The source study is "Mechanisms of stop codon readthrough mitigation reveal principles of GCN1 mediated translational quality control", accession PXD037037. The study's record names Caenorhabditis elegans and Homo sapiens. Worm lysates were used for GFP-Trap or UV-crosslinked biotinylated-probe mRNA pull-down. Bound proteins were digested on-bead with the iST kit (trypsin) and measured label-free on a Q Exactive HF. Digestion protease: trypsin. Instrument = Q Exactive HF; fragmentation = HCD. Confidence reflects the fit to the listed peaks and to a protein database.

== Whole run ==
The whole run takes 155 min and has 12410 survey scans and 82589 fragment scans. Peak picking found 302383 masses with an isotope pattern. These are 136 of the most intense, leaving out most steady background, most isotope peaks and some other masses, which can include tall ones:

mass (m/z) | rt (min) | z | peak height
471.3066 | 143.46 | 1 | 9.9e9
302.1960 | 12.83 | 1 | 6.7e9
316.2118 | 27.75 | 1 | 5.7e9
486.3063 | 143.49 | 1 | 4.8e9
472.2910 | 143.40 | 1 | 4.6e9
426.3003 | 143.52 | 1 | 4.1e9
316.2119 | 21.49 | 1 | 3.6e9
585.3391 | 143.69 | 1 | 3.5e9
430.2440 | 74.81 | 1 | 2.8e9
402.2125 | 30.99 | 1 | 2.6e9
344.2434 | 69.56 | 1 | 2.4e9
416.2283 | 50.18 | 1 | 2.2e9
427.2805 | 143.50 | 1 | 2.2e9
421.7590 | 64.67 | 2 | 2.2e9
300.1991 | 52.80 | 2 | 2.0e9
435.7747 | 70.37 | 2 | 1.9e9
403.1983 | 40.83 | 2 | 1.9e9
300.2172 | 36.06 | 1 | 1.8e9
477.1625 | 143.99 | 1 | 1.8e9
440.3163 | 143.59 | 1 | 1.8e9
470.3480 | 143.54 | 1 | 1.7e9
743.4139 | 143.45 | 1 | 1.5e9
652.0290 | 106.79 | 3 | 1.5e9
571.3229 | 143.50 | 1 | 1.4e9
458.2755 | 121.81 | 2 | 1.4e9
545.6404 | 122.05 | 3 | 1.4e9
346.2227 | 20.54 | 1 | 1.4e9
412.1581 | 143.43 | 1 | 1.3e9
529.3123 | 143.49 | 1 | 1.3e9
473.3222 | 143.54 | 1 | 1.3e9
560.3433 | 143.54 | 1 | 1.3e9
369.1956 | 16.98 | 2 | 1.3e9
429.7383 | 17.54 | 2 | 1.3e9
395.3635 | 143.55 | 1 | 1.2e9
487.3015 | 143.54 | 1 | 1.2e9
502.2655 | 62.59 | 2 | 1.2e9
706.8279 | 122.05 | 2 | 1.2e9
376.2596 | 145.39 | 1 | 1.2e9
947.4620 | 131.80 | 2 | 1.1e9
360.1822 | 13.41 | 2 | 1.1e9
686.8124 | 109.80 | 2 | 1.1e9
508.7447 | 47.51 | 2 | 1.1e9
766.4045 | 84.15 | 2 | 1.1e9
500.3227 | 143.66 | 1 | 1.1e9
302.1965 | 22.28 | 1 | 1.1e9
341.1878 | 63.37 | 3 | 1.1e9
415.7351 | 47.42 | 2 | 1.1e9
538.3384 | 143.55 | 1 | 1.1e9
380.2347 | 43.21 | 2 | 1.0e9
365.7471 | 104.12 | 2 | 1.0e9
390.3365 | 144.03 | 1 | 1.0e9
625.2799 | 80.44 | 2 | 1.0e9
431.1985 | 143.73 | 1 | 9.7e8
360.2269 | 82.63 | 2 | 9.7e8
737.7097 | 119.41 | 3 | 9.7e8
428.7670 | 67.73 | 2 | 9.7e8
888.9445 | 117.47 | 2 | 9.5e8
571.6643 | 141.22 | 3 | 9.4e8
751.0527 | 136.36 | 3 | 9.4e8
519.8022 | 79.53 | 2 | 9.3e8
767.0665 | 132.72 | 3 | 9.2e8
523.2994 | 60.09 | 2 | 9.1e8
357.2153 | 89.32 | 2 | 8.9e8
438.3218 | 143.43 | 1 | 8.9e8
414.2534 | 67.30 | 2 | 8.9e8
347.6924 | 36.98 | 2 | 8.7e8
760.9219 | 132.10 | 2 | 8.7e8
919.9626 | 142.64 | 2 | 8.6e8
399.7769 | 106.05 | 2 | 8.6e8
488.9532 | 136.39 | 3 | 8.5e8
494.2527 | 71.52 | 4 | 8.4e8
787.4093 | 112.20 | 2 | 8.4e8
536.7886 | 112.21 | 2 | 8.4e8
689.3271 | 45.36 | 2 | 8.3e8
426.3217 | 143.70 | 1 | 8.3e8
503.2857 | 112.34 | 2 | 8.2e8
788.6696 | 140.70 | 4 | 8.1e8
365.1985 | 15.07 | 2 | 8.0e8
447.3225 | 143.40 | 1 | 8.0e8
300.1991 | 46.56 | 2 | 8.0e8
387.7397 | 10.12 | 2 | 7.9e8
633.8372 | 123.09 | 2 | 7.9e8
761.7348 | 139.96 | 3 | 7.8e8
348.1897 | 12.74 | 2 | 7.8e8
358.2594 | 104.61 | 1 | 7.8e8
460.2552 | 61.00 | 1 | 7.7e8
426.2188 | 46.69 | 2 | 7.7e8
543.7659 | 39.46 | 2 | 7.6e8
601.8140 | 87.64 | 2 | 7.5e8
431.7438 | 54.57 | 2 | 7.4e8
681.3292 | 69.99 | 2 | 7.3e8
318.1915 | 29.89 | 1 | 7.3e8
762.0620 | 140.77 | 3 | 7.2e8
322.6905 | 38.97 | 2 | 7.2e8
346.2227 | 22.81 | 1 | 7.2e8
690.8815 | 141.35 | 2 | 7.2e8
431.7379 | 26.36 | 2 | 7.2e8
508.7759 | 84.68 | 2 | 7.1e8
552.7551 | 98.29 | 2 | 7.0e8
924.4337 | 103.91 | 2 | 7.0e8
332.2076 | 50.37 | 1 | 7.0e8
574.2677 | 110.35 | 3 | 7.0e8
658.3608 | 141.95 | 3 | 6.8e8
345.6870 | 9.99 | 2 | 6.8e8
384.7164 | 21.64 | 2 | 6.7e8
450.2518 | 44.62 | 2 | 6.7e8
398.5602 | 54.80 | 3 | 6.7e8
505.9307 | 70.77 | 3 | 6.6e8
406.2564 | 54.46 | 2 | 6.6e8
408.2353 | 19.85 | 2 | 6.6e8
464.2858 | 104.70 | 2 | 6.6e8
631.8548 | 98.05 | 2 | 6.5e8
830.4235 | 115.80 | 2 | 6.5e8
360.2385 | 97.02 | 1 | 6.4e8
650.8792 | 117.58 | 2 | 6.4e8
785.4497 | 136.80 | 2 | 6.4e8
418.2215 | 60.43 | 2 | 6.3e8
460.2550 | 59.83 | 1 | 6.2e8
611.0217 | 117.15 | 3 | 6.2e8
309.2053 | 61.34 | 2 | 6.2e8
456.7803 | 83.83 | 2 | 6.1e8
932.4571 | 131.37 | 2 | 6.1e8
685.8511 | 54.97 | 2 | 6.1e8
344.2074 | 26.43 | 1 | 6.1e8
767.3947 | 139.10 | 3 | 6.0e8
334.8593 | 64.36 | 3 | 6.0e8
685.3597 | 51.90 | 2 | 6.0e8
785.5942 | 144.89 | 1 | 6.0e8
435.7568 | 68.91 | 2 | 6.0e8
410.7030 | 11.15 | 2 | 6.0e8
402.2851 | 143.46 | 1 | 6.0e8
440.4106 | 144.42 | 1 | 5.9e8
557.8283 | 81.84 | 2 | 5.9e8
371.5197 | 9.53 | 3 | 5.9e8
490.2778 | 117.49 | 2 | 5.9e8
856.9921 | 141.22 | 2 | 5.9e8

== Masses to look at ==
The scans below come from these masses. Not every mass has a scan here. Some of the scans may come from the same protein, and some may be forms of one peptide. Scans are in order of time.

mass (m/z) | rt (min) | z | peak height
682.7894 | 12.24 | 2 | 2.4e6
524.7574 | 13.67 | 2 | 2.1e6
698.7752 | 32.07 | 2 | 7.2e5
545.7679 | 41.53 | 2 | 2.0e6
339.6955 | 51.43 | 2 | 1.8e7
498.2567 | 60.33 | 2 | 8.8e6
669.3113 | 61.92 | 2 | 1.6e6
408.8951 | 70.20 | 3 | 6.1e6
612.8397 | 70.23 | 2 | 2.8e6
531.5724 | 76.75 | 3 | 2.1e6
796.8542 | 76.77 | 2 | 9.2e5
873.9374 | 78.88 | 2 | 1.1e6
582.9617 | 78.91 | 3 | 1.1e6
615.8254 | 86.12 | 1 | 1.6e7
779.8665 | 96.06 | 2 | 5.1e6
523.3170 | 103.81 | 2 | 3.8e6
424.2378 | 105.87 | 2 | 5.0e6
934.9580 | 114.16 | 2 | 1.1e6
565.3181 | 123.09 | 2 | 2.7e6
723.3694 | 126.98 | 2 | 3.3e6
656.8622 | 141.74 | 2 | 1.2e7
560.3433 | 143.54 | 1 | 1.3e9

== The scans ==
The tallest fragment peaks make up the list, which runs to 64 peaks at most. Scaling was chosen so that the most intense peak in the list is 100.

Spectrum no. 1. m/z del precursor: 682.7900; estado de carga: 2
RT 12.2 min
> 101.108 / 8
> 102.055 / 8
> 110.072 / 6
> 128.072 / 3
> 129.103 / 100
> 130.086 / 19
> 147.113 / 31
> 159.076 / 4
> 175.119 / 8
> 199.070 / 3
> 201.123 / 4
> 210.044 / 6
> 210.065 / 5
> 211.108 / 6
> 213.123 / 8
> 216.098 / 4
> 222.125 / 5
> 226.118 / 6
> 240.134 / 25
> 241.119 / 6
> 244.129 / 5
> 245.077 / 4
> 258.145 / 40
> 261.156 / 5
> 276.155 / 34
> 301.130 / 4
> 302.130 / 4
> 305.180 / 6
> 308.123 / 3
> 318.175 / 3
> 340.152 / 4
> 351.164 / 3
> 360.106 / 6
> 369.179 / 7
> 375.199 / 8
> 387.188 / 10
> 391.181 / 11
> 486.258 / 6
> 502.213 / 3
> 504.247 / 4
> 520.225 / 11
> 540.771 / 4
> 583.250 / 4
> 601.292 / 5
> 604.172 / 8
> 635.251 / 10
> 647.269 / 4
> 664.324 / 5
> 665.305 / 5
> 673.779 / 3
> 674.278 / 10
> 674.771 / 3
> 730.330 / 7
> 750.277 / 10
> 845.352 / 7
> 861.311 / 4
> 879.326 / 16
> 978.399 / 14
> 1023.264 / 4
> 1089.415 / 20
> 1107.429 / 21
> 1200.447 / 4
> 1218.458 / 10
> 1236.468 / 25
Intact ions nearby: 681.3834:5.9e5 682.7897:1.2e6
Interpretation: KEEVEDDEDEK
Probability: 0.99
Not ruled out: none
From: DM2 domain-containing protein (CELE_T24G10.2, Q22749)
What each peak is:
- y_1, 147.113
- y_2, 276.155
- y_3, 391.181
- y_4, 520.225
- y_5, 635.251
- y_6, 750.277
- y_7, 879.326
- y_8, 978.399
- y_9, 1107.429
- y_10, 1236.468
- b_2, 258.145
- b_3, 387.188
- b_4, 486.258
- b_6, 730.330
- b_7, 845.352
- b_9, 1089.415
- b_10, 1218.458
- y_1-H2O, 129.103
- y_1-NH3, 130.086
- y_4-H2O, 502.213
- y_7-H2O, 861.311
- b_2-H2O, 240.134
- b_2-NH3, 241.119
- b_3-H2O, 369.179
- b_10-H2O, 1200.447
- a_1, 101.108
- precursor-H2O²⁺, 673.779
- precursor-NH3²⁺, 674.278
- int. ED, 245.077
- int. EDD, 360.106
- immonium E, 102.055

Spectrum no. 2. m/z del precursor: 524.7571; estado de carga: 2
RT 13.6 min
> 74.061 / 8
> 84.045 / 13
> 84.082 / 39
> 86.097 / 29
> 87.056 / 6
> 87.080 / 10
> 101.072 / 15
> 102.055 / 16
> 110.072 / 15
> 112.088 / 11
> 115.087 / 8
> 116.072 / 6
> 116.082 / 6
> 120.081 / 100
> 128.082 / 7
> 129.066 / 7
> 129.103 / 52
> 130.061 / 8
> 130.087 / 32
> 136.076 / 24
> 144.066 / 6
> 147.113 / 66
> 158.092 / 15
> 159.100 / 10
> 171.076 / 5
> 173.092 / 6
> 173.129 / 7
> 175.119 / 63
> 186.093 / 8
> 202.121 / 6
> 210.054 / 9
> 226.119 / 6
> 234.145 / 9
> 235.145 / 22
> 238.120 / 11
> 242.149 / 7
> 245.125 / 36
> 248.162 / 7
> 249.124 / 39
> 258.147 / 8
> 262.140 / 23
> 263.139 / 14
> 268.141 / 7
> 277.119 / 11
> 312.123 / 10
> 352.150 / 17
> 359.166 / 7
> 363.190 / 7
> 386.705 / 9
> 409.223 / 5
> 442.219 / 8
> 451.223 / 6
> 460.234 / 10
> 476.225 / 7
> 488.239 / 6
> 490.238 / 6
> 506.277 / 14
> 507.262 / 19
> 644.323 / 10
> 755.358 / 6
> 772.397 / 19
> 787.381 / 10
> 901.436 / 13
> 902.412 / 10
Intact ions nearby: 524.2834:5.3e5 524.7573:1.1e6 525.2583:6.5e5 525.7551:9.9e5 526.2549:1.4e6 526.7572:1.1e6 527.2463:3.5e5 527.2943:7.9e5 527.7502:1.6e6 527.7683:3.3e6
Interpretation: FEQRPEDK
Probability: 0.99
Not ruled out: none
From: Wings apart-like protein homolog 1 (wapl-1, H2L0H5)
What each peak is:
- y_1, 147.113
- y_2, 262.140
- y_4, 488.239
- y_5, 644.323
- y_6, 772.397
- y_6²⁺, 386.705
- y_7, 901.436
- y_7²⁺, 451.223
- b_2, 277.119
- b_6, 787.381
- b_7, 902.412
- y_1-H2O, 129.103
- y_1-NH3, 130.087
- y_6-NH3, 755.358
- y_7-H2O²⁺, 442.219
- a_2, 249.124
- immonium E-H2O, 84.045
- immonium K-NH3, 84.082
- immonium Q, 101.072
- immonium E, 102.055
- immonium R-NH3, 112.088
- immonium F, 120.081

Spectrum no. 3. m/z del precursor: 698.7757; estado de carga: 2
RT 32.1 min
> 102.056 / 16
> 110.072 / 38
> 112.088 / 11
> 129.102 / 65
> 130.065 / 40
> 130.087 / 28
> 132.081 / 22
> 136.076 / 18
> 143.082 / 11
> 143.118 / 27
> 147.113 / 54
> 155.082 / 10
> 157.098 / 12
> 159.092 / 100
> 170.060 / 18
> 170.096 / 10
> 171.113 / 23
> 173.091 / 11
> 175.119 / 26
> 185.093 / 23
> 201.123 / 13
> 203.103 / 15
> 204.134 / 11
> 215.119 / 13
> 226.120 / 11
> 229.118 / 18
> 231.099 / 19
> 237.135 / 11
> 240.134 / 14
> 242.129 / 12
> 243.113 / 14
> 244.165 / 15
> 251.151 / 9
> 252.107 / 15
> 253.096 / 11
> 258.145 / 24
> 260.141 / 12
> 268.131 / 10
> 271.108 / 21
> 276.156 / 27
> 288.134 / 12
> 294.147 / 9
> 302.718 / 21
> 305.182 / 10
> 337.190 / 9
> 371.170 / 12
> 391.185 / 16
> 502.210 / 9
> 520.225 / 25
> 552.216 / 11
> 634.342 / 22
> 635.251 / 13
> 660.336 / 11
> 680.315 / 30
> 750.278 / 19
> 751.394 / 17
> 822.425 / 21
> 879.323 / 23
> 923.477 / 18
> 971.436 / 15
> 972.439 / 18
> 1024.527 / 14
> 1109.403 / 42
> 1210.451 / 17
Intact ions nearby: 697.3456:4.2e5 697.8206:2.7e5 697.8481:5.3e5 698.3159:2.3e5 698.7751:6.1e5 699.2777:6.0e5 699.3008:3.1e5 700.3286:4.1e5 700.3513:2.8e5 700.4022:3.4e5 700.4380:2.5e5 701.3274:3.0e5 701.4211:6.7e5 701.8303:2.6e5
Interpretation: WTTEEDDEDEK
Probability: 0.99
Not ruled out: none
From: Wings apart-like protein homolog 1 (wapl-1, H2L0H5)
What each peak is:
- y_1, 147.113
- y_2, 276.156
- y_3, 391.185
- y_4, 520.225
- y_5, 635.251
- y_6, 750.278
- y_7, 879.323
- y_9, 1109.403
- y_10, 1210.451
- b_2, 288.134
- y_1-H2O, 129.102
- y_1-NH3, 130.087
- y_2-H2O, 258.145
- y_4-H2O, 502.210
- b_3-H2O, 371.170
- a_2, 260.141
- immonium E, 102.056
- immonium W, 159.092

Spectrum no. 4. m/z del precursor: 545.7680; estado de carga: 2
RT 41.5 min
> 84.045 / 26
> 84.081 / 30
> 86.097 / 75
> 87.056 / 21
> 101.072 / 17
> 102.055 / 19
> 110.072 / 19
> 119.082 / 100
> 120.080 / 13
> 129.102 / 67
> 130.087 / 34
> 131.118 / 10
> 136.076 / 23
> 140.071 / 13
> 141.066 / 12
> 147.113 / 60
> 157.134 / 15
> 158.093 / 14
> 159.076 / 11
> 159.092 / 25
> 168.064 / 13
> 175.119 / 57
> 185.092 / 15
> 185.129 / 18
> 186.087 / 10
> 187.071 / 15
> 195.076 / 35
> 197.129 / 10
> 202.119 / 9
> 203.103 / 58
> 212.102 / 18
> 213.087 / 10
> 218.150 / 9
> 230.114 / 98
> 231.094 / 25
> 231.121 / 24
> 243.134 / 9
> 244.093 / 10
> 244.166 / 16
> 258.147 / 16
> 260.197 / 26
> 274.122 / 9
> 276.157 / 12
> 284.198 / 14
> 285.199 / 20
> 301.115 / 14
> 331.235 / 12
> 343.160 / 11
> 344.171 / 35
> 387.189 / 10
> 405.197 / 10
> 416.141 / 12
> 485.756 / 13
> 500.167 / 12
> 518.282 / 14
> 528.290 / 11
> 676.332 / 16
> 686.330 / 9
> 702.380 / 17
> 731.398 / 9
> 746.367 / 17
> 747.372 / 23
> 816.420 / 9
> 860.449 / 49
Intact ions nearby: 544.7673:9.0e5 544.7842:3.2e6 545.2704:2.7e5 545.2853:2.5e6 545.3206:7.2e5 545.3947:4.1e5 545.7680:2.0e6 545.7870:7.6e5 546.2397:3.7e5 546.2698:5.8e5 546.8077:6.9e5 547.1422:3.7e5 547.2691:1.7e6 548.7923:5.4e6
Interpretation: TEENVLEEK
Probability: 0.99
Not ruled out: none
From: Putative pseudouridine synthase B0024.11 (B0024.11, Q17426)
What each peak is:
- y_1, 147.113
- y_2, 276.157
- y_3, 405.197
- y_4, 518.282
- y_6, 731.398
- y_7, 860.449
- b_2, 231.094
- b_6, 686.330
- y_1-H2O, 129.102
- y_1-NH3, 130.087
- y_2-H2O, 258.147
- y_3-H2O, 387.189
- b_2-H2O, 213.087
- a_2, 203.103
- int. ENV, 343.160
- immonium E-H2O, 84.045
- immonium K-NH3, 84.081
- immonium L/I, 86.097
- immonium N, 87.056
- immonium E, 102.055

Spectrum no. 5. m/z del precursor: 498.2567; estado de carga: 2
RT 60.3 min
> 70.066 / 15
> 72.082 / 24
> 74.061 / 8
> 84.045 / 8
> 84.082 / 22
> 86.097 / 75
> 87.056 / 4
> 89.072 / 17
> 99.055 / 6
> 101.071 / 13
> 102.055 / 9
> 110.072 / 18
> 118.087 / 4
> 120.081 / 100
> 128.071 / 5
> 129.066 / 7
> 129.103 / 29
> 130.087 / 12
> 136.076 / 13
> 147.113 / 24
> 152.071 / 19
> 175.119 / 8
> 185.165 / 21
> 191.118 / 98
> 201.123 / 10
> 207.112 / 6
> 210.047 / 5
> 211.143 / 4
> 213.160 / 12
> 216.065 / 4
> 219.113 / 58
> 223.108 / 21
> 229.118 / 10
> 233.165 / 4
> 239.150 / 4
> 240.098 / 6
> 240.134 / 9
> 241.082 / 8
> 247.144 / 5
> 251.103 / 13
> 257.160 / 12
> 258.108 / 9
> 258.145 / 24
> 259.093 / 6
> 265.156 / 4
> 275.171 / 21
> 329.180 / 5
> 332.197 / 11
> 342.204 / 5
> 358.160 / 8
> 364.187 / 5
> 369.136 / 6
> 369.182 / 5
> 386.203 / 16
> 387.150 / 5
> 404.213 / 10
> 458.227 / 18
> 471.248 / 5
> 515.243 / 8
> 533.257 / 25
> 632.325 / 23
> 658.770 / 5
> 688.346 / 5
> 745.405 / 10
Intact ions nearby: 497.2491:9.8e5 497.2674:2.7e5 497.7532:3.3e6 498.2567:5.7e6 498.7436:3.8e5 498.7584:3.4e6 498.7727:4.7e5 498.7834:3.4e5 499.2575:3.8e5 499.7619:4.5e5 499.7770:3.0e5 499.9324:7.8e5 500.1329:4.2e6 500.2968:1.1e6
Interpretation: YSLTTPADK
Probability: 0.90
Not ruled out: none
From: RING-type domain-containing protein (CELE_T20F5.6, P91482)
What each peak is:
- y_1, 147.113
- y_6, 632.325
- y_7, 745.405
- b_2, 251.103
- b_3, 364.187
- y_1-H2O, 129.103
- y_1-NH3, 130.087
- a_2, 223.108
- immonium P, 70.066
- immonium T, 74.061
- immonium K-NH3, 84.082
- immonium L/I, 86.097
- immonium Y, 136.076

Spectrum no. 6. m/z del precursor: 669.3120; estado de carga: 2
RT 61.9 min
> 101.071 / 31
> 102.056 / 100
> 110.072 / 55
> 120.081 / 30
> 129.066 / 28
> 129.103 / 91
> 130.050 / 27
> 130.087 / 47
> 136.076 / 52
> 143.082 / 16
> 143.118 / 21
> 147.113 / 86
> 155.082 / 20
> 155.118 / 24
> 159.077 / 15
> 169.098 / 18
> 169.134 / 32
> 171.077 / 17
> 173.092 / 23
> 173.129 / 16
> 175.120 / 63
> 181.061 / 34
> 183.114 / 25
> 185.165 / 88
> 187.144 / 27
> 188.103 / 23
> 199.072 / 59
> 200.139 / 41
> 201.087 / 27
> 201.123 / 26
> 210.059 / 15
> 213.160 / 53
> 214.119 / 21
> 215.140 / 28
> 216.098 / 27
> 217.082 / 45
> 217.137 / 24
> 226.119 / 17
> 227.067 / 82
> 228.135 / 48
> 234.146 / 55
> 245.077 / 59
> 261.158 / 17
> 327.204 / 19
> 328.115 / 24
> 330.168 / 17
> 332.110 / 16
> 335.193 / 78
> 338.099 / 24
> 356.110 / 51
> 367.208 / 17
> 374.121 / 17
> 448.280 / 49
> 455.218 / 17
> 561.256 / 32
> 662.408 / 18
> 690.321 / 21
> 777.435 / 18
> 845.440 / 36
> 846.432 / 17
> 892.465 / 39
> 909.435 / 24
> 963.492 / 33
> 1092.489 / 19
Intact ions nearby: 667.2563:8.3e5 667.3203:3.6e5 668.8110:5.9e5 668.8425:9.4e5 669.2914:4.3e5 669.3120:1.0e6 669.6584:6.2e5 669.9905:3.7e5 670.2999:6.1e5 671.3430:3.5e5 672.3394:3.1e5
Interpretation: EDEADDTILTSK at M+1
Probability: 0.99
Not ruled out: none
From: RING-type domain-containing protein (CELE_T20F5.6, P91482)
What each peak is:
- y_1, 147.113
- y_2, 234.146
- y_3, 335.193
- y_4, 448.280
- y_6, 662.408
- y_7, 777.435
- y_8, 892.465
- y_9, 963.492
- b_2, 245.077
- b_3, 374.121
- y_1-H2O, 129.103
- y_1-NH3, 130.087
- b_2-H2O, 227.067
- b_3-H2O, 356.110
- a_1, 102.056
- a_2, 217.082
- int. DTI, 330.168
- int. DDT, 332.110

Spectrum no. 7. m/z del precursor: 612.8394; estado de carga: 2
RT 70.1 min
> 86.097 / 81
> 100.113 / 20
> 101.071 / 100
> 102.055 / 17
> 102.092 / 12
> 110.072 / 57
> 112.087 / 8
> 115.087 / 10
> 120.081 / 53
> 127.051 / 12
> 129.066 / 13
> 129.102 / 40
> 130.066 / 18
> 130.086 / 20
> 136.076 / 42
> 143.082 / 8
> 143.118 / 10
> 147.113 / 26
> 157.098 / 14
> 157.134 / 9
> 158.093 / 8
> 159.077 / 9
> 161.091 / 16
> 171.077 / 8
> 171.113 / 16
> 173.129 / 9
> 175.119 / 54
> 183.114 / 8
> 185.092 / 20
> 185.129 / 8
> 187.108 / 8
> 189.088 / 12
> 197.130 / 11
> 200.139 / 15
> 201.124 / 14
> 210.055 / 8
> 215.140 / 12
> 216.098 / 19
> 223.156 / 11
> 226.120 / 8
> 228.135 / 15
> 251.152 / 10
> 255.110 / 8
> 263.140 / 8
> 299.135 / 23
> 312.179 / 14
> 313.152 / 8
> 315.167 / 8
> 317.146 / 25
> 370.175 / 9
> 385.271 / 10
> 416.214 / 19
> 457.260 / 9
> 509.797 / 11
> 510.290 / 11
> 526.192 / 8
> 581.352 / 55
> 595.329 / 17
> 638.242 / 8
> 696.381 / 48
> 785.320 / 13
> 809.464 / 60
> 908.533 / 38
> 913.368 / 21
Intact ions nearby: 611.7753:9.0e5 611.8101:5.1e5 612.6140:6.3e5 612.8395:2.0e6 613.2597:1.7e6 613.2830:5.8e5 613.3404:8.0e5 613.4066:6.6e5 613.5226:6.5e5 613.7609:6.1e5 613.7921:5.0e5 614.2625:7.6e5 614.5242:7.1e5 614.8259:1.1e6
Interpretation: TSQVIDGLVHR
Probability: 0.99
Not ruled out: none
From: Innexin-2 (inx-2, Q9U3K5)
What each peak is:
- y_1, 175.119
- y_2, 312.179
- y_5, 581.352
- y_6, 696.381
- y_7, 809.464
- y_8, 908.533
- b_2, 189.088
- b_3, 317.146
- b_4, 416.214
- y_1-NH3, 158.093
- y_9-H2O²⁺, 509.797
- y_9-NH3²⁺, 510.290
- b_2-H2O, 171.077
- b_3-H2O, 299.135
- a_2, 161.091
- int. GL-CO, 143.118
- int. GL, 171.113
- int. QV-CO, 200.139
- int. SQ, 216.098
- int. QV, 228.135
- int. SQV, 315.167
- immonium L/I, 86.097
- immonium Q, 101.071
- immonium H, 110.072
- immonium R-NH3, 112.087

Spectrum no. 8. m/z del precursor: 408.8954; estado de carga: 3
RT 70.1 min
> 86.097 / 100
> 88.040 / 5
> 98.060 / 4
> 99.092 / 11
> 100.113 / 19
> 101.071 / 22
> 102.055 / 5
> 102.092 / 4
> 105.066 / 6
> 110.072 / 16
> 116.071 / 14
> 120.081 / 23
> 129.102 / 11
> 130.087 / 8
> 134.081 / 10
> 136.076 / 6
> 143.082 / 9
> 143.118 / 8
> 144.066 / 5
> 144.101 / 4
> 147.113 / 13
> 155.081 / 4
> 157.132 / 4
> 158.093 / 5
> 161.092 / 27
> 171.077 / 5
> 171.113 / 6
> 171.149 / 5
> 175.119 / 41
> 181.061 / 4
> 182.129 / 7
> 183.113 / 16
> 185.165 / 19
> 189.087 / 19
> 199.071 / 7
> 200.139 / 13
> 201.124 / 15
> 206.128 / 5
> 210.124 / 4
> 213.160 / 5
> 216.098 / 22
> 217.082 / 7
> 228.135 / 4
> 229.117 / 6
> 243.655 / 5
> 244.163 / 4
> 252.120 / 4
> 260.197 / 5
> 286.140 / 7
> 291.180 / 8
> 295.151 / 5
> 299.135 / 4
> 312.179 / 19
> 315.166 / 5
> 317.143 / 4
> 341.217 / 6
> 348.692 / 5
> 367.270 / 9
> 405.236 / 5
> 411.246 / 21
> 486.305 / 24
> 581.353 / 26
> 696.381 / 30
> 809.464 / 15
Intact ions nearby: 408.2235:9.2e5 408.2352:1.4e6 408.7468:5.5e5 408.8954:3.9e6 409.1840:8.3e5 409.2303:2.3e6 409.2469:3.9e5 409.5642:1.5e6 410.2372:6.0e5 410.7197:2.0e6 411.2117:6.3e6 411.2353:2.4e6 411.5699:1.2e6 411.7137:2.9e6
The same neutral mass as scan 7, at another charge and at about the same time. The peaks in common include scan 7's b_2, b_3, y_1, y_2, y_5, y_6 and y_7.
Interpretation: TSQVIDGLVHR
Probability: 0.99
Not ruled out: none
From: Innexin-2 (inx-2, Q9U3K5)
What each peak is:
- y_1, 175.119
- y_2, 312.179
- y_3, 411.246
- y_3²⁺, 206.128
- y_5, 581.353
- y_5²⁺, 291.180
- y_6, 696.381
- y_6²⁺, 348.692
- y_7, 809.464
- y_7²⁺, 405.236
- b_2, 189.087
- b_3, 317.143
- y_1-NH3, 158.093
- y_2-NH3, 295.151
- b_2-H2O, 171.077
- b_3-H2O, 299.135
- a_2, 161.092
- int. GL-CO, 143.118
- int. GL, 171.113
- int. VI-CO, 185.165
- int. QV-CO, 200.139
- int. ID-CO, 201.124
- int. VI, 213.160
- int. SQ, 216.098
- int. QV, 228.135
- int. ID, 229.117
- int. IDG, 286.140
- int. SQV, 315.166
- int. QVI, 341.217
- immonium L/I, 86.097
- immonium D, 88.040
- immonium Q, 101.071
- immonium H, 110.072

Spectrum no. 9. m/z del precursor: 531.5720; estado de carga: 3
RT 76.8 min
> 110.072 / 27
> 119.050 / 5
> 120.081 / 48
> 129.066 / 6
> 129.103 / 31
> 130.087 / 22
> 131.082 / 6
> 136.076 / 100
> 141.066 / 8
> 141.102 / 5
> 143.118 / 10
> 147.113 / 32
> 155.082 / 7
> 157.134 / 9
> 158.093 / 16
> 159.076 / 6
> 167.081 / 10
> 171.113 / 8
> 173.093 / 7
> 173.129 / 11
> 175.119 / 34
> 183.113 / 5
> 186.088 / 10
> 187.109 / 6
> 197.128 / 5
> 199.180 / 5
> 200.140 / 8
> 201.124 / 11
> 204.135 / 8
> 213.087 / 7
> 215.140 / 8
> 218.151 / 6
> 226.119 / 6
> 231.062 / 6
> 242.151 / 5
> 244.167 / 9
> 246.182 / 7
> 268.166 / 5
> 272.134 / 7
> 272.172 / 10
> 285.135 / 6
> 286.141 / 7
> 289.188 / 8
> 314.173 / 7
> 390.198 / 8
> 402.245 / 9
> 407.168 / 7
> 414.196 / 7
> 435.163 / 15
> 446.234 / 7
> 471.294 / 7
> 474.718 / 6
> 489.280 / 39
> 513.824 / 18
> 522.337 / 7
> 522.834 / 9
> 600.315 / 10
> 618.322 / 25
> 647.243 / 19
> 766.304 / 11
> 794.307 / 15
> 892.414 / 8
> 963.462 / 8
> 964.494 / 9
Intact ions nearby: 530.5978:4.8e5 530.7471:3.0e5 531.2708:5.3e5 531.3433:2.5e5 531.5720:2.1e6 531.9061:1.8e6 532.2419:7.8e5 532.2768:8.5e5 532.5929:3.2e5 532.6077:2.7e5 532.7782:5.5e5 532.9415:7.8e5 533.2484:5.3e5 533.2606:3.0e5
Interpretation: EADHPDFYESLNR
Probability: 0.90
Not ruled out: none
From: RING-type domain-containing protein (CELE_T20F5.6, P91482)
What each peak is:
- y_1, 175.119
- y_3, 402.245
- y_4, 489.280
- y_5, 618.322
- y_1-NH3, 158.093
- y_2-NH3, 272.134
- y_5-H2O, 600.315
- b_4-H2O, 435.163
- b_6-H2O, 647.243
- b_7-H2O, 794.307
- a_2, 173.093
- int. SL-CO, 173.129
- int. SL-H2O, 183.113
- int. SL, 201.124
- int. PD, 213.087
- immonium H, 110.072
- immonium F, 120.081
- immonium Y, 136.076

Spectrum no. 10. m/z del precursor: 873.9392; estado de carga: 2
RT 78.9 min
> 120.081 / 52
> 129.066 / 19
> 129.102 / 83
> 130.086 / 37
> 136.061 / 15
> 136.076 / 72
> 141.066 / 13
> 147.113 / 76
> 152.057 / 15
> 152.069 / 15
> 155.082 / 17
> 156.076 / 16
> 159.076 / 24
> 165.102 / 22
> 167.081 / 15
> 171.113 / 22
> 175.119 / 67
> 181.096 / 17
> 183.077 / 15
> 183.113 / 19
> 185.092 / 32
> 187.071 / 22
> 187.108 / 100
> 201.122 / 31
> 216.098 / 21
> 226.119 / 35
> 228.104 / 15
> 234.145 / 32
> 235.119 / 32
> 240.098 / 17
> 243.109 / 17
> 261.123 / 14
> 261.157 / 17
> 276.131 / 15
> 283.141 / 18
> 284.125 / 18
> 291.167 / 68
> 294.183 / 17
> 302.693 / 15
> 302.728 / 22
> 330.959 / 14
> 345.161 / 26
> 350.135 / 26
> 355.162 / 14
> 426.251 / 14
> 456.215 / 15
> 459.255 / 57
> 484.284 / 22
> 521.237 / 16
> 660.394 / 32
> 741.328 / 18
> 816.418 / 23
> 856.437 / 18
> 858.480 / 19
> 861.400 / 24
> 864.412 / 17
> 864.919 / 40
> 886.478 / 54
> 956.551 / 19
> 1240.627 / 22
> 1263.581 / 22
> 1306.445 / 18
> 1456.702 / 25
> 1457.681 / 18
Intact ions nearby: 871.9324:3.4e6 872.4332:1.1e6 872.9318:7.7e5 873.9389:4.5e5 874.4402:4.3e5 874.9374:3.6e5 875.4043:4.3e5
Interpretation: DVLRPSAFPQETDGSK
Probability: 0.90
Not ruled out: none
From: RING-type domain-containing protein (CELE_T20F5.6, P91482)
What each peak is:
- y_1, 147.113
- y_2, 234.145
- y_3, 291.167
- y_8, 861.400
- y_12, 1263.581
- y_15²⁺, 816.418
- b_4, 484.284
- b_8, 886.478
- b_11, 1240.627
- b_13, 1456.702
- y_1-H2O, 129.102
- y_1-NH3, 130.086
- a_2, 187.108
- a_8, 858.480
- precursor-H2O²⁺, 864.919
- int. PQE, 355.162
- immonium F, 120.081

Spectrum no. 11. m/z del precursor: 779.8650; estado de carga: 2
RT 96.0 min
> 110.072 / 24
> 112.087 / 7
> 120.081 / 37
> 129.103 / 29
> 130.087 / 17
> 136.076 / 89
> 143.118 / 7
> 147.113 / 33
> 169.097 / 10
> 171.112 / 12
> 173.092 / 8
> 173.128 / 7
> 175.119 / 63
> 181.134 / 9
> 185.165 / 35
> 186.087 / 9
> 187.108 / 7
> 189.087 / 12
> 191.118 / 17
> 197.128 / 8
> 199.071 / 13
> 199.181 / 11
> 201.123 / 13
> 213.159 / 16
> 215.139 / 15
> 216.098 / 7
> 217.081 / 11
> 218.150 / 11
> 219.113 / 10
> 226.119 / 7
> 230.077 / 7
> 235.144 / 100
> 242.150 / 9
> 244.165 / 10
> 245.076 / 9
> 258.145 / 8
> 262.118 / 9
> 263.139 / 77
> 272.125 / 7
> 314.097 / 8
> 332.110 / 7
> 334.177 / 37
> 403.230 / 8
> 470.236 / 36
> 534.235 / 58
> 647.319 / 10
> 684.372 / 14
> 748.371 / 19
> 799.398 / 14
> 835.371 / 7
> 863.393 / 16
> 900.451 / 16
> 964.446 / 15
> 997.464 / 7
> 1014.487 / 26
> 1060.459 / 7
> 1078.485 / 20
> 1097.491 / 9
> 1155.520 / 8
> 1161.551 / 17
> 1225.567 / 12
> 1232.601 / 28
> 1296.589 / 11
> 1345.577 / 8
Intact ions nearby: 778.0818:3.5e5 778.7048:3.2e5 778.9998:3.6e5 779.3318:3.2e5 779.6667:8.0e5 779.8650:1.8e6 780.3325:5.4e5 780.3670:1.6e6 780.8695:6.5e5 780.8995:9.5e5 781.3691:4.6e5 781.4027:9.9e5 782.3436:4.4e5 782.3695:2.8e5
Interpretation: YVAFNTDTIPM(ox)DR
Probability: 0.99
Not ruled out: none
From: Innexin-2 (inx-2, Q9U3K5)
What each peak is:
- y_1, 175.119
- y_4, 534.235
- y_5, 647.319
- y_6, 748.371
- y_7, 863.393
- y_8, 964.446
- y_9, 1078.485
- y_11, 1296.589
- b_2, 263.139
- b_3, 334.177
- y_4-CH4SO, 470.236
- y_6-CH4SO, 684.372
- y_7-CH4SO, 799.398
- y_9-CH4SO, 1014.487
- y_10-CH4SO, 1161.551
- y_11-CH4SO, 1232.601
- a_2, 235.144
- int. VA-CO, 143.118
- int. VA, 171.112
- int. TD-CO, 189.087
- int. AF-CO, 191.118
- int. TI-H2O, 197.128
- int. TD-H2O, 199.071
- int. TI, 215.139
- int. NT, 216.098
- int. TD, 217.081
- int. AF, 219.113
- int. FN, 262.118
- immonium R-NH3, 112.087
- immonium F, 120.081
- immonium Y, 136.076

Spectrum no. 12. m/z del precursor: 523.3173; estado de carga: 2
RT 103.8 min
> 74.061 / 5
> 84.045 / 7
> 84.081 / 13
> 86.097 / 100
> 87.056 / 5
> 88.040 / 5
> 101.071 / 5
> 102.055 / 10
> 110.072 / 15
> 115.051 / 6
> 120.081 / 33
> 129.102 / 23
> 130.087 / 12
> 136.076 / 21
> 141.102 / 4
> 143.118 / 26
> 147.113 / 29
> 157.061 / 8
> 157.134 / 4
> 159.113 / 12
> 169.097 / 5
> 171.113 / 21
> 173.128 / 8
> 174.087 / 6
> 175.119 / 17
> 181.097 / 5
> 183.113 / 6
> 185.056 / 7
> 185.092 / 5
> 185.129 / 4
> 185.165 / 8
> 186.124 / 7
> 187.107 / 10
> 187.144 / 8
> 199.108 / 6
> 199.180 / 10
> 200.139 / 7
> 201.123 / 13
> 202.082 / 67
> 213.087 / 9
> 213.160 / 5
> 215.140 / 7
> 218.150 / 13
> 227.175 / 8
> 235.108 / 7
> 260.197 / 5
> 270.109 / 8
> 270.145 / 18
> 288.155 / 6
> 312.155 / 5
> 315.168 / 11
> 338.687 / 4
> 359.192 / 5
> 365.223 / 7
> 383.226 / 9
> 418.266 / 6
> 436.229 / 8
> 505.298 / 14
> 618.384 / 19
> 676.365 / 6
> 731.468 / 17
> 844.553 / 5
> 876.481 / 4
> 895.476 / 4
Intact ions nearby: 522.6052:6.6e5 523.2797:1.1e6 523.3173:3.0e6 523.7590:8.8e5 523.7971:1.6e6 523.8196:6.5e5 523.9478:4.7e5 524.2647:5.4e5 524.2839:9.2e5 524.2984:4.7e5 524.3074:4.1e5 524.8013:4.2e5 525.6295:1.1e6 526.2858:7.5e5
Interpretation: SNILISSLAK
Probability: 0.99
Not ruled out: none
From: Wings apart-like protein homolog 1 (wapl-1, H2L0H5)
What each peak is:
- y_1, 147.113
- y_2, 218.150
- y_4, 418.266
- y_5, 505.298
- y_6, 618.384
- y_7, 731.468
- y_8, 844.553
- b_2, 202.082
- b_3, 315.168
- y_1-H2O, 129.102
- y_1-NH3, 130.087
- y_2-H2O, 200.139
- y_2-NH3, 201.123
- b_2-NH3, 185.056
- a_2, 174.087
- int. LA-CO, 157.134
- int. LA, 185.129
- int. IL-CO, 199.180
- int. IL, 227.175
- int. ISS-H2O, 270.145
- int. ISS, 288.155
- int. SSLA, 359.192
- immonium K-NH3, 84.081
- immonium L/I, 86.097
- immonium N, 87.056

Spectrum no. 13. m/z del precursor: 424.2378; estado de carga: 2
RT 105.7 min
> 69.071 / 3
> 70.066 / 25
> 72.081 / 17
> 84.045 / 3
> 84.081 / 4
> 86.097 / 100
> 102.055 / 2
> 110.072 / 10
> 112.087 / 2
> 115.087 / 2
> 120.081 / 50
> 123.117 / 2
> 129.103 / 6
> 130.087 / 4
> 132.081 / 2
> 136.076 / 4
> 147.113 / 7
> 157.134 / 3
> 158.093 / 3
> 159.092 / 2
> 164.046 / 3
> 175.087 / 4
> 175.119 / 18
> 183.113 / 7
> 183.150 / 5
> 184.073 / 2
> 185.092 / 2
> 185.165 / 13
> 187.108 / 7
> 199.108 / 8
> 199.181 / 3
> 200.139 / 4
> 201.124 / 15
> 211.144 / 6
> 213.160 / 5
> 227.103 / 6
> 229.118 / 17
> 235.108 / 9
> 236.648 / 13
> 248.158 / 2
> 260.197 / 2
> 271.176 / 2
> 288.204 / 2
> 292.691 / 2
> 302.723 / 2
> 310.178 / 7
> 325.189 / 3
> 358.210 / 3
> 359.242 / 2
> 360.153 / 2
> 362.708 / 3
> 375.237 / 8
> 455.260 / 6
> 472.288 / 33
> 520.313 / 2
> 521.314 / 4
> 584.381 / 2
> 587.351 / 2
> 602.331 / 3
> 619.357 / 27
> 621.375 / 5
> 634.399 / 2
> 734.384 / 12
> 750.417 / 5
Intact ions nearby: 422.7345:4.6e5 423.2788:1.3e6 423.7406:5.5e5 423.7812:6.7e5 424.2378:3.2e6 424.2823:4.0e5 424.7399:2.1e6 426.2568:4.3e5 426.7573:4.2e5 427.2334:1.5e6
Interpretation: IDFPSLR
Probability: 0.99
Not ruled out: none
From: Wings apart-like protein homolog 1 (wapl-1, H2L0H5)
What each peak is:
- y_1, 175.119
- y_2, 288.204
- y_3, 375.237
- y_4, 472.288
- y_4²⁺, 236.648
- y_5, 619.357
- y_5²⁺, 310.178
- y_6, 734.384
- b_2, 229.118
- y_1-NH3, 158.093
- y_2-NH3, 271.176
- y_3-NH3, 358.210
- y_4-NH3, 455.260
- y_5-NH3, 602.331
- a_2, 201.124
- int. PS, 185.092
- int. DFP, 360.153
- immonium P, 70.066
- immonium L/I, 86.097
- immonium R-NH3, 112.087
- immonium F, 120.081

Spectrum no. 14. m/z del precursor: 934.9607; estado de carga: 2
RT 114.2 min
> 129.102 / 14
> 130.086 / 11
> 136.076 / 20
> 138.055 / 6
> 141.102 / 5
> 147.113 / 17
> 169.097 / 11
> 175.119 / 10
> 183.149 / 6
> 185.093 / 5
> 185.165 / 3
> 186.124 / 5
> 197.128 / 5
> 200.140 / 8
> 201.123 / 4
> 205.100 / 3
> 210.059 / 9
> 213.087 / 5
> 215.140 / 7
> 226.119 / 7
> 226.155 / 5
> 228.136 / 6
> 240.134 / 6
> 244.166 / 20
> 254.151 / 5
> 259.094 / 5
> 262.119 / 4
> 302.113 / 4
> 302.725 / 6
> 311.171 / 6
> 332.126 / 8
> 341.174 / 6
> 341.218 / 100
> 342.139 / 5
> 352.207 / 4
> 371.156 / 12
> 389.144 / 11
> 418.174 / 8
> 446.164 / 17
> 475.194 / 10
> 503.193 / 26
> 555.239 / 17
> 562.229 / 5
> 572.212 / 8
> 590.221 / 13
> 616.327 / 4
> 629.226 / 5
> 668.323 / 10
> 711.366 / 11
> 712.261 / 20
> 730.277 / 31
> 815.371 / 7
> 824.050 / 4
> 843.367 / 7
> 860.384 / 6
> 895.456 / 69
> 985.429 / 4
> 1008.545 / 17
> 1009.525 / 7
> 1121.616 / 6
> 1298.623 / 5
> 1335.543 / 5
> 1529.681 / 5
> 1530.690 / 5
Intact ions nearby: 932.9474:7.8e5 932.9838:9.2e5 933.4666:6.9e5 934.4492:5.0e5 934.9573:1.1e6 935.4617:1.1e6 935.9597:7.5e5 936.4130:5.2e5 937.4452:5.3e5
Interpretation: (pyro)-QGYGGGSGTIIPSPASDPPK
Probability: 0.99
Not ruled out: none
From: Ras-related protein rab-11.1 (rab-11.1, O01803)
What each peak is:
- y_1, 147.113
- y_2, 244.166
- y_3, 341.218
- y_7, 711.366
- y_9, 895.456
- y_10, 1008.545
- y_11, 1121.616
- b_3, 332.126
- b_4, 389.144
- b_5, 446.164
- b_6, 503.193
- b_7, 590.221
- y_1-H2O, 129.102
- y_1-NH3, 130.086
- y_2-H2O, 226.155
- b_7-H2O, 572.212
- b_8-H2O, 629.226
- b_9-H2O, 730.277
- b_10-H2O, 843.367
- a_5, 418.174
- a_6, 475.194
- a_7, 562.229
- int. PA-CO, 141.102
- int. PA, 169.097
- int. PS, 185.093
- int. TI-H2O, 197.128
- int. DP, 213.087
- int. TI, 215.140
- int. PASD, 371.156
- int. PSPASD, 555.239
- immonium Y, 136.076

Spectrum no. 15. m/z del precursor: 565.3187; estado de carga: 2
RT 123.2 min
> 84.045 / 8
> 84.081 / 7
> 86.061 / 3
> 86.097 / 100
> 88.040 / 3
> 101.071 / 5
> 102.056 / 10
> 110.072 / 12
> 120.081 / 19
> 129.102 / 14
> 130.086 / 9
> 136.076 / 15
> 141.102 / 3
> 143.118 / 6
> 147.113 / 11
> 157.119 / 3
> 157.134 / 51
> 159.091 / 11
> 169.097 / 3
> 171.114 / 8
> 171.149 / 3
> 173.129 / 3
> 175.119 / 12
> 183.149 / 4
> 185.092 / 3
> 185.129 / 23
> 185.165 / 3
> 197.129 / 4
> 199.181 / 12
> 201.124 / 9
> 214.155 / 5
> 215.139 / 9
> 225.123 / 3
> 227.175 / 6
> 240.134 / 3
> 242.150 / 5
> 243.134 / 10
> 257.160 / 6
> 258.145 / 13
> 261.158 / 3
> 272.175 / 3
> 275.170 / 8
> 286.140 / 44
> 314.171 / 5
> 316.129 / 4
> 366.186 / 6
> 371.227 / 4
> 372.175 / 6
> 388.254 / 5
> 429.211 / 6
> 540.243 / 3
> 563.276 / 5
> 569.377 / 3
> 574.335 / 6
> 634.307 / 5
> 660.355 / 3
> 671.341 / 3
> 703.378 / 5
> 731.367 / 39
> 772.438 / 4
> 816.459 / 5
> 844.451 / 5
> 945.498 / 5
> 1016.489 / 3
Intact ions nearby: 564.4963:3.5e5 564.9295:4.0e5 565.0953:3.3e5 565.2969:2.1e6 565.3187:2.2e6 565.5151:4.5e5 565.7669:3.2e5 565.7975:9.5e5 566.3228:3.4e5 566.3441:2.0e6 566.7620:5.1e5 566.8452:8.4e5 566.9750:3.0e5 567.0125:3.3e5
Interpretation: ALELEWIQK
Probability: 0.99
Not ruled out: none
From: RING-type domain-containing protein (CELE_T20F5.6, P91482)
What each peak is:
- y_1, 147.113
- y_2, 275.170
- y_3, 388.254
- y_4, 574.335
- y_5, 703.378
- y_6, 816.459
- y_7, 945.498
- b_2, 185.129
- b_3, 314.171
- y_1-H2O, 129.102
- y_1-NH3, 130.086
- y_2-H2O, 257.160
- y_2-NH3, 258.145
- y_3-NH3, 371.227
- a_2, 157.134
- int. IQ-CO, 214.155
- int. LE-CO, 215.139
- int. LE-H2O, 225.123
- int. IQ, 242.150
- int. LE, 243.134
- int. EW, 316.129
- int. ELE, 372.175
- int. LEW, 429.211
- immonium E-H2O, 84.045
- immonium K-NH3, 84.081
- immonium L/I, 86.097
- immonium Q, 101.071
- immonium E, 102.056
- immonium W, 159.091
Probable co-eluting peptide: LGDLPAWMAR (2+, m/z 565.30): b_2 171.114, y_1 175.119, b_3 286.140, y_4 563.276, y_6 731.367, y_7 844.451

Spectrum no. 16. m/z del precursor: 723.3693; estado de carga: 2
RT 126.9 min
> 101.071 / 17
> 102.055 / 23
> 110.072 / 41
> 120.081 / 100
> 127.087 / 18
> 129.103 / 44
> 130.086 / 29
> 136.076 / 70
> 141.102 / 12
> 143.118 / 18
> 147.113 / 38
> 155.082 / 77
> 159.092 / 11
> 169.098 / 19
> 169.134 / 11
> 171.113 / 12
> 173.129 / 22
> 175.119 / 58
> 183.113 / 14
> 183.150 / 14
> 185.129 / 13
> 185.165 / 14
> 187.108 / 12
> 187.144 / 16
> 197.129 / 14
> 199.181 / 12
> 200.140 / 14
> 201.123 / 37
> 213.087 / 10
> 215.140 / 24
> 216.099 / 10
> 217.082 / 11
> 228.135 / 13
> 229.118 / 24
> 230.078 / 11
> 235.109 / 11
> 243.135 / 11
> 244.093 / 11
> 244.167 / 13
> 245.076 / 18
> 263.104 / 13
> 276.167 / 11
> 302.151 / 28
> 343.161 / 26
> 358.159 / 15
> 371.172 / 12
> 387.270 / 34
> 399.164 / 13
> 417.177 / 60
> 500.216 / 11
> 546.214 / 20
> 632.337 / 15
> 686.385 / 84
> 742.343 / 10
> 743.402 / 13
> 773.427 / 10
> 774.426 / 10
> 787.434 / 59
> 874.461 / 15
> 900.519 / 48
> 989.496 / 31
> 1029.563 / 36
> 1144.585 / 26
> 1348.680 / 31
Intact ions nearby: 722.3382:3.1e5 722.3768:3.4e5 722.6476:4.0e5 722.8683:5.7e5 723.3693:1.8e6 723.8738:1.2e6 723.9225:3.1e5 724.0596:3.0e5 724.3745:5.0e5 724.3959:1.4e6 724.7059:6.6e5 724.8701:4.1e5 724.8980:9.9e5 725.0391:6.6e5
Interpretation: PGFDELTPSDIVR
Probability: 0.99
Not ruled out: none
From: DM2 domain-containing protein (CELE_T24G10.2, Q22749)
What each peak is:
- y_1, 175.119
- y_3, 387.270
- y_6, 686.385
- y_7, 787.434
- y_8, 900.519
- y_9, 1029.563
- y_10, 1144.585
- y_12, 1348.680
- b_2, 155.082
- b_3, 302.151
- b_4, 417.177
- b_5, 546.214
- b_4-H2O, 399.164
- b_7-H2O, 742.343
- a_2, 127.087
- int. LT-CO, 187.144
- int. LT-H2O, 197.129
- int. DI-CO, 201.123
- int. LT, 215.140
- int. DE-CO, 217.082
- int. DI, 229.118
- int. FD-CO, 235.109
- int. EL, 243.135
- int. DE, 245.076
- int. FD, 263.104
- int. DEL, 358.159
- immonium E, 102.055
- immonium F, 120.081

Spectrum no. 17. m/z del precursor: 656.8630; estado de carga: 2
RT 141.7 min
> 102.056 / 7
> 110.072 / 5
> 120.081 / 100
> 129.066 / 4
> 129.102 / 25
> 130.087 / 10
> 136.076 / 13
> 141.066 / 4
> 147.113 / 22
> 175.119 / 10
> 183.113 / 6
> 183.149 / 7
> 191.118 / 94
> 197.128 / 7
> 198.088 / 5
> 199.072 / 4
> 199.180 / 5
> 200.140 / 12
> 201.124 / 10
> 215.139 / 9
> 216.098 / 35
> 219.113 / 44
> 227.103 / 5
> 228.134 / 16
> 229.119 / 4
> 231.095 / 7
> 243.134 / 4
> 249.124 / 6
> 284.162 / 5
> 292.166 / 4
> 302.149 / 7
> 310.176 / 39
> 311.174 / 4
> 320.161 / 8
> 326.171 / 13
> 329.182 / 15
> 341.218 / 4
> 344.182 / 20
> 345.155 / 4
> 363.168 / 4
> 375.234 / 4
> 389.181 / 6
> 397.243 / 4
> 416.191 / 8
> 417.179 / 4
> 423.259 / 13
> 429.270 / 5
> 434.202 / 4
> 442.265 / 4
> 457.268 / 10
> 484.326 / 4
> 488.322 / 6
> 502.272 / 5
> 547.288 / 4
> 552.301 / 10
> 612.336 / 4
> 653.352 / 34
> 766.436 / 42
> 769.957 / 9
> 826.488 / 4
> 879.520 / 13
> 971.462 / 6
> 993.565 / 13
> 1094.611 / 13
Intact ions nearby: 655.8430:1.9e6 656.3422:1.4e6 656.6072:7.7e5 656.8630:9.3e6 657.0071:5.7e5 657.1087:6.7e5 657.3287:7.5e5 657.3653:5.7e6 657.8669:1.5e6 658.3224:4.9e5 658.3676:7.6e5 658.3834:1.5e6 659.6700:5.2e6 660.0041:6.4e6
Interpretation: AFTNILTEIYK
Probability: 0.99
Not ruled out: none
From: Ras-related protein rab-11.1 (rab-11.1, O01803)
What each peak is:
- y_1, 147.113
- y_2, 310.176
- y_3, 423.259
- y_4, 552.301
- y_5, 653.352
- y_6, 766.436
- y_7, 879.520
- y_8, 993.565
- y_9, 1094.611
- b_2, 219.113
- b_3, 320.161
- b_4, 434.202
- b_5, 547.288
- y_1-H2O, 129.102
- y_1-NH3, 130.087
- y_10-H2O²⁺, 612.336
- b_3-H2O, 302.149
- b_4-H2O, 416.191
- b_4-NH3, 417.179
- a_2, 191.118
- a_3, 292.166
- int. LT-H2O, 197.128
- int. TN-H2O, 198.088
- int. NI-CO, 200.140
- int. LT, 215.139
- int. TN, 216.098
- int. NI, 228.134
- int. EI, 243.134
- int. FT, 249.124
- int. TNI-H2O, 311.174
- int. LTE-H2O, 326.171
- int. TNI, 329.182
- int. NIL, 341.218
- int. LTE, 344.182
- int. FTN-H2O, 345.155
- int. FTN, 363.168
- int. TNIL, 442.265
- int. ILTE, 457.268
- immonium E, 102.056
- immonium F, 120.081
- immonium Y, 136.076

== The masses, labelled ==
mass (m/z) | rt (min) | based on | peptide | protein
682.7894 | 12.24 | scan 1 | KEEVEDDEDEK | DM2 domain-containing protein (Q22749)
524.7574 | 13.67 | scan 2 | FEQRPEDK | wapl-1
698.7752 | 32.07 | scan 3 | WTTEEDDEDEK | wapl-1
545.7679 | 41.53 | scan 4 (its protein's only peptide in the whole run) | TEENVLEEK | B0024.11 (rests on one peptide)
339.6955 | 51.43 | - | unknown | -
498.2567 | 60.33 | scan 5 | YSLTTPADK | RING-type domain-containing protein (P91482)
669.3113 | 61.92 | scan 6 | EDEADDTILTSK at M+1 | RING-type domain-containing protein (P91482)
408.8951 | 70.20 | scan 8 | TSQVIDGLVHR | inx-2
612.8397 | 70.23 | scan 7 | TSQVIDGLVHR | inx-2
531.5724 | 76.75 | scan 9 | EADHPDFYESLNR | RING-type domain-containing protein (P91482)
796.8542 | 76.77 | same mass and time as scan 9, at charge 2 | EADHPDFYESLNR | RING-type domain-containing protein (P91482)
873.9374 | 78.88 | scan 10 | DVLRPSAFPQETDGSK | RING-type domain-containing protein (P91482)
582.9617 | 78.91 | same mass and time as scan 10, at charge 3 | DVLRPSAFPQETDGSK | RING-type domain-containing protein (P91482)
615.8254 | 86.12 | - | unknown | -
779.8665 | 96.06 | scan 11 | YVAFNTDTIPM(ox)DR | inx-2
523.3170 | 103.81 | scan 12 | SNILISSLAK | wapl-1
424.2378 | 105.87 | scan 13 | IDFPSLR | wapl-1
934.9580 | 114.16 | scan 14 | (pyro)-QGYGGGSGTIIPSPASDPPK | rab-11.1
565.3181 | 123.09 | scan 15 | ALELEWIQK | RING-type domain-containing protein (P91482)
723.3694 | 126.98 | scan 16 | PGFDELTPSDIVR | DM2 domain-containing protein (Q22749)
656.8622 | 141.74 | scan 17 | AFTNILTEIYK | rab-11.1
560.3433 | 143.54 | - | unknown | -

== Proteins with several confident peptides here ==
- Scans 1 and 16: 2 peptides of DM2 domain-containing protein (CELE_T24G10.2, Q22749). These scans cover residues 28-40 and 324-334 of its 347 residues.
- Scans 2, 3, 12 and 13: 4 peptides of Wings apart-like protein homolog 1 (wapl-1, H2L0H5). These scans cover residues 160-170, 316-322, 333-340 and 460-469 of its 748 residues.
- Scans 5, 6, 9, 10 and 15: 5 peptides of RING-type domain-containing protein (CELE_T20F5.6, P91482). These scans cover residues 96-107, 170-178, 324-336, 373-388 and 738-746 of its 794 residues.
- Scans 7, 8 and 11: 2 peptides of Innexin-2 (inx-2, Q9U3K5). These scans cover residues 347-357 and 380-392 of its 419 residues.
- Scans 14 and 17: 2 peptides of Ras-related protein rab-11.1 (rab-11.1, O01803). These scans cover residues 164-174 and 186-205 of its 211 residues.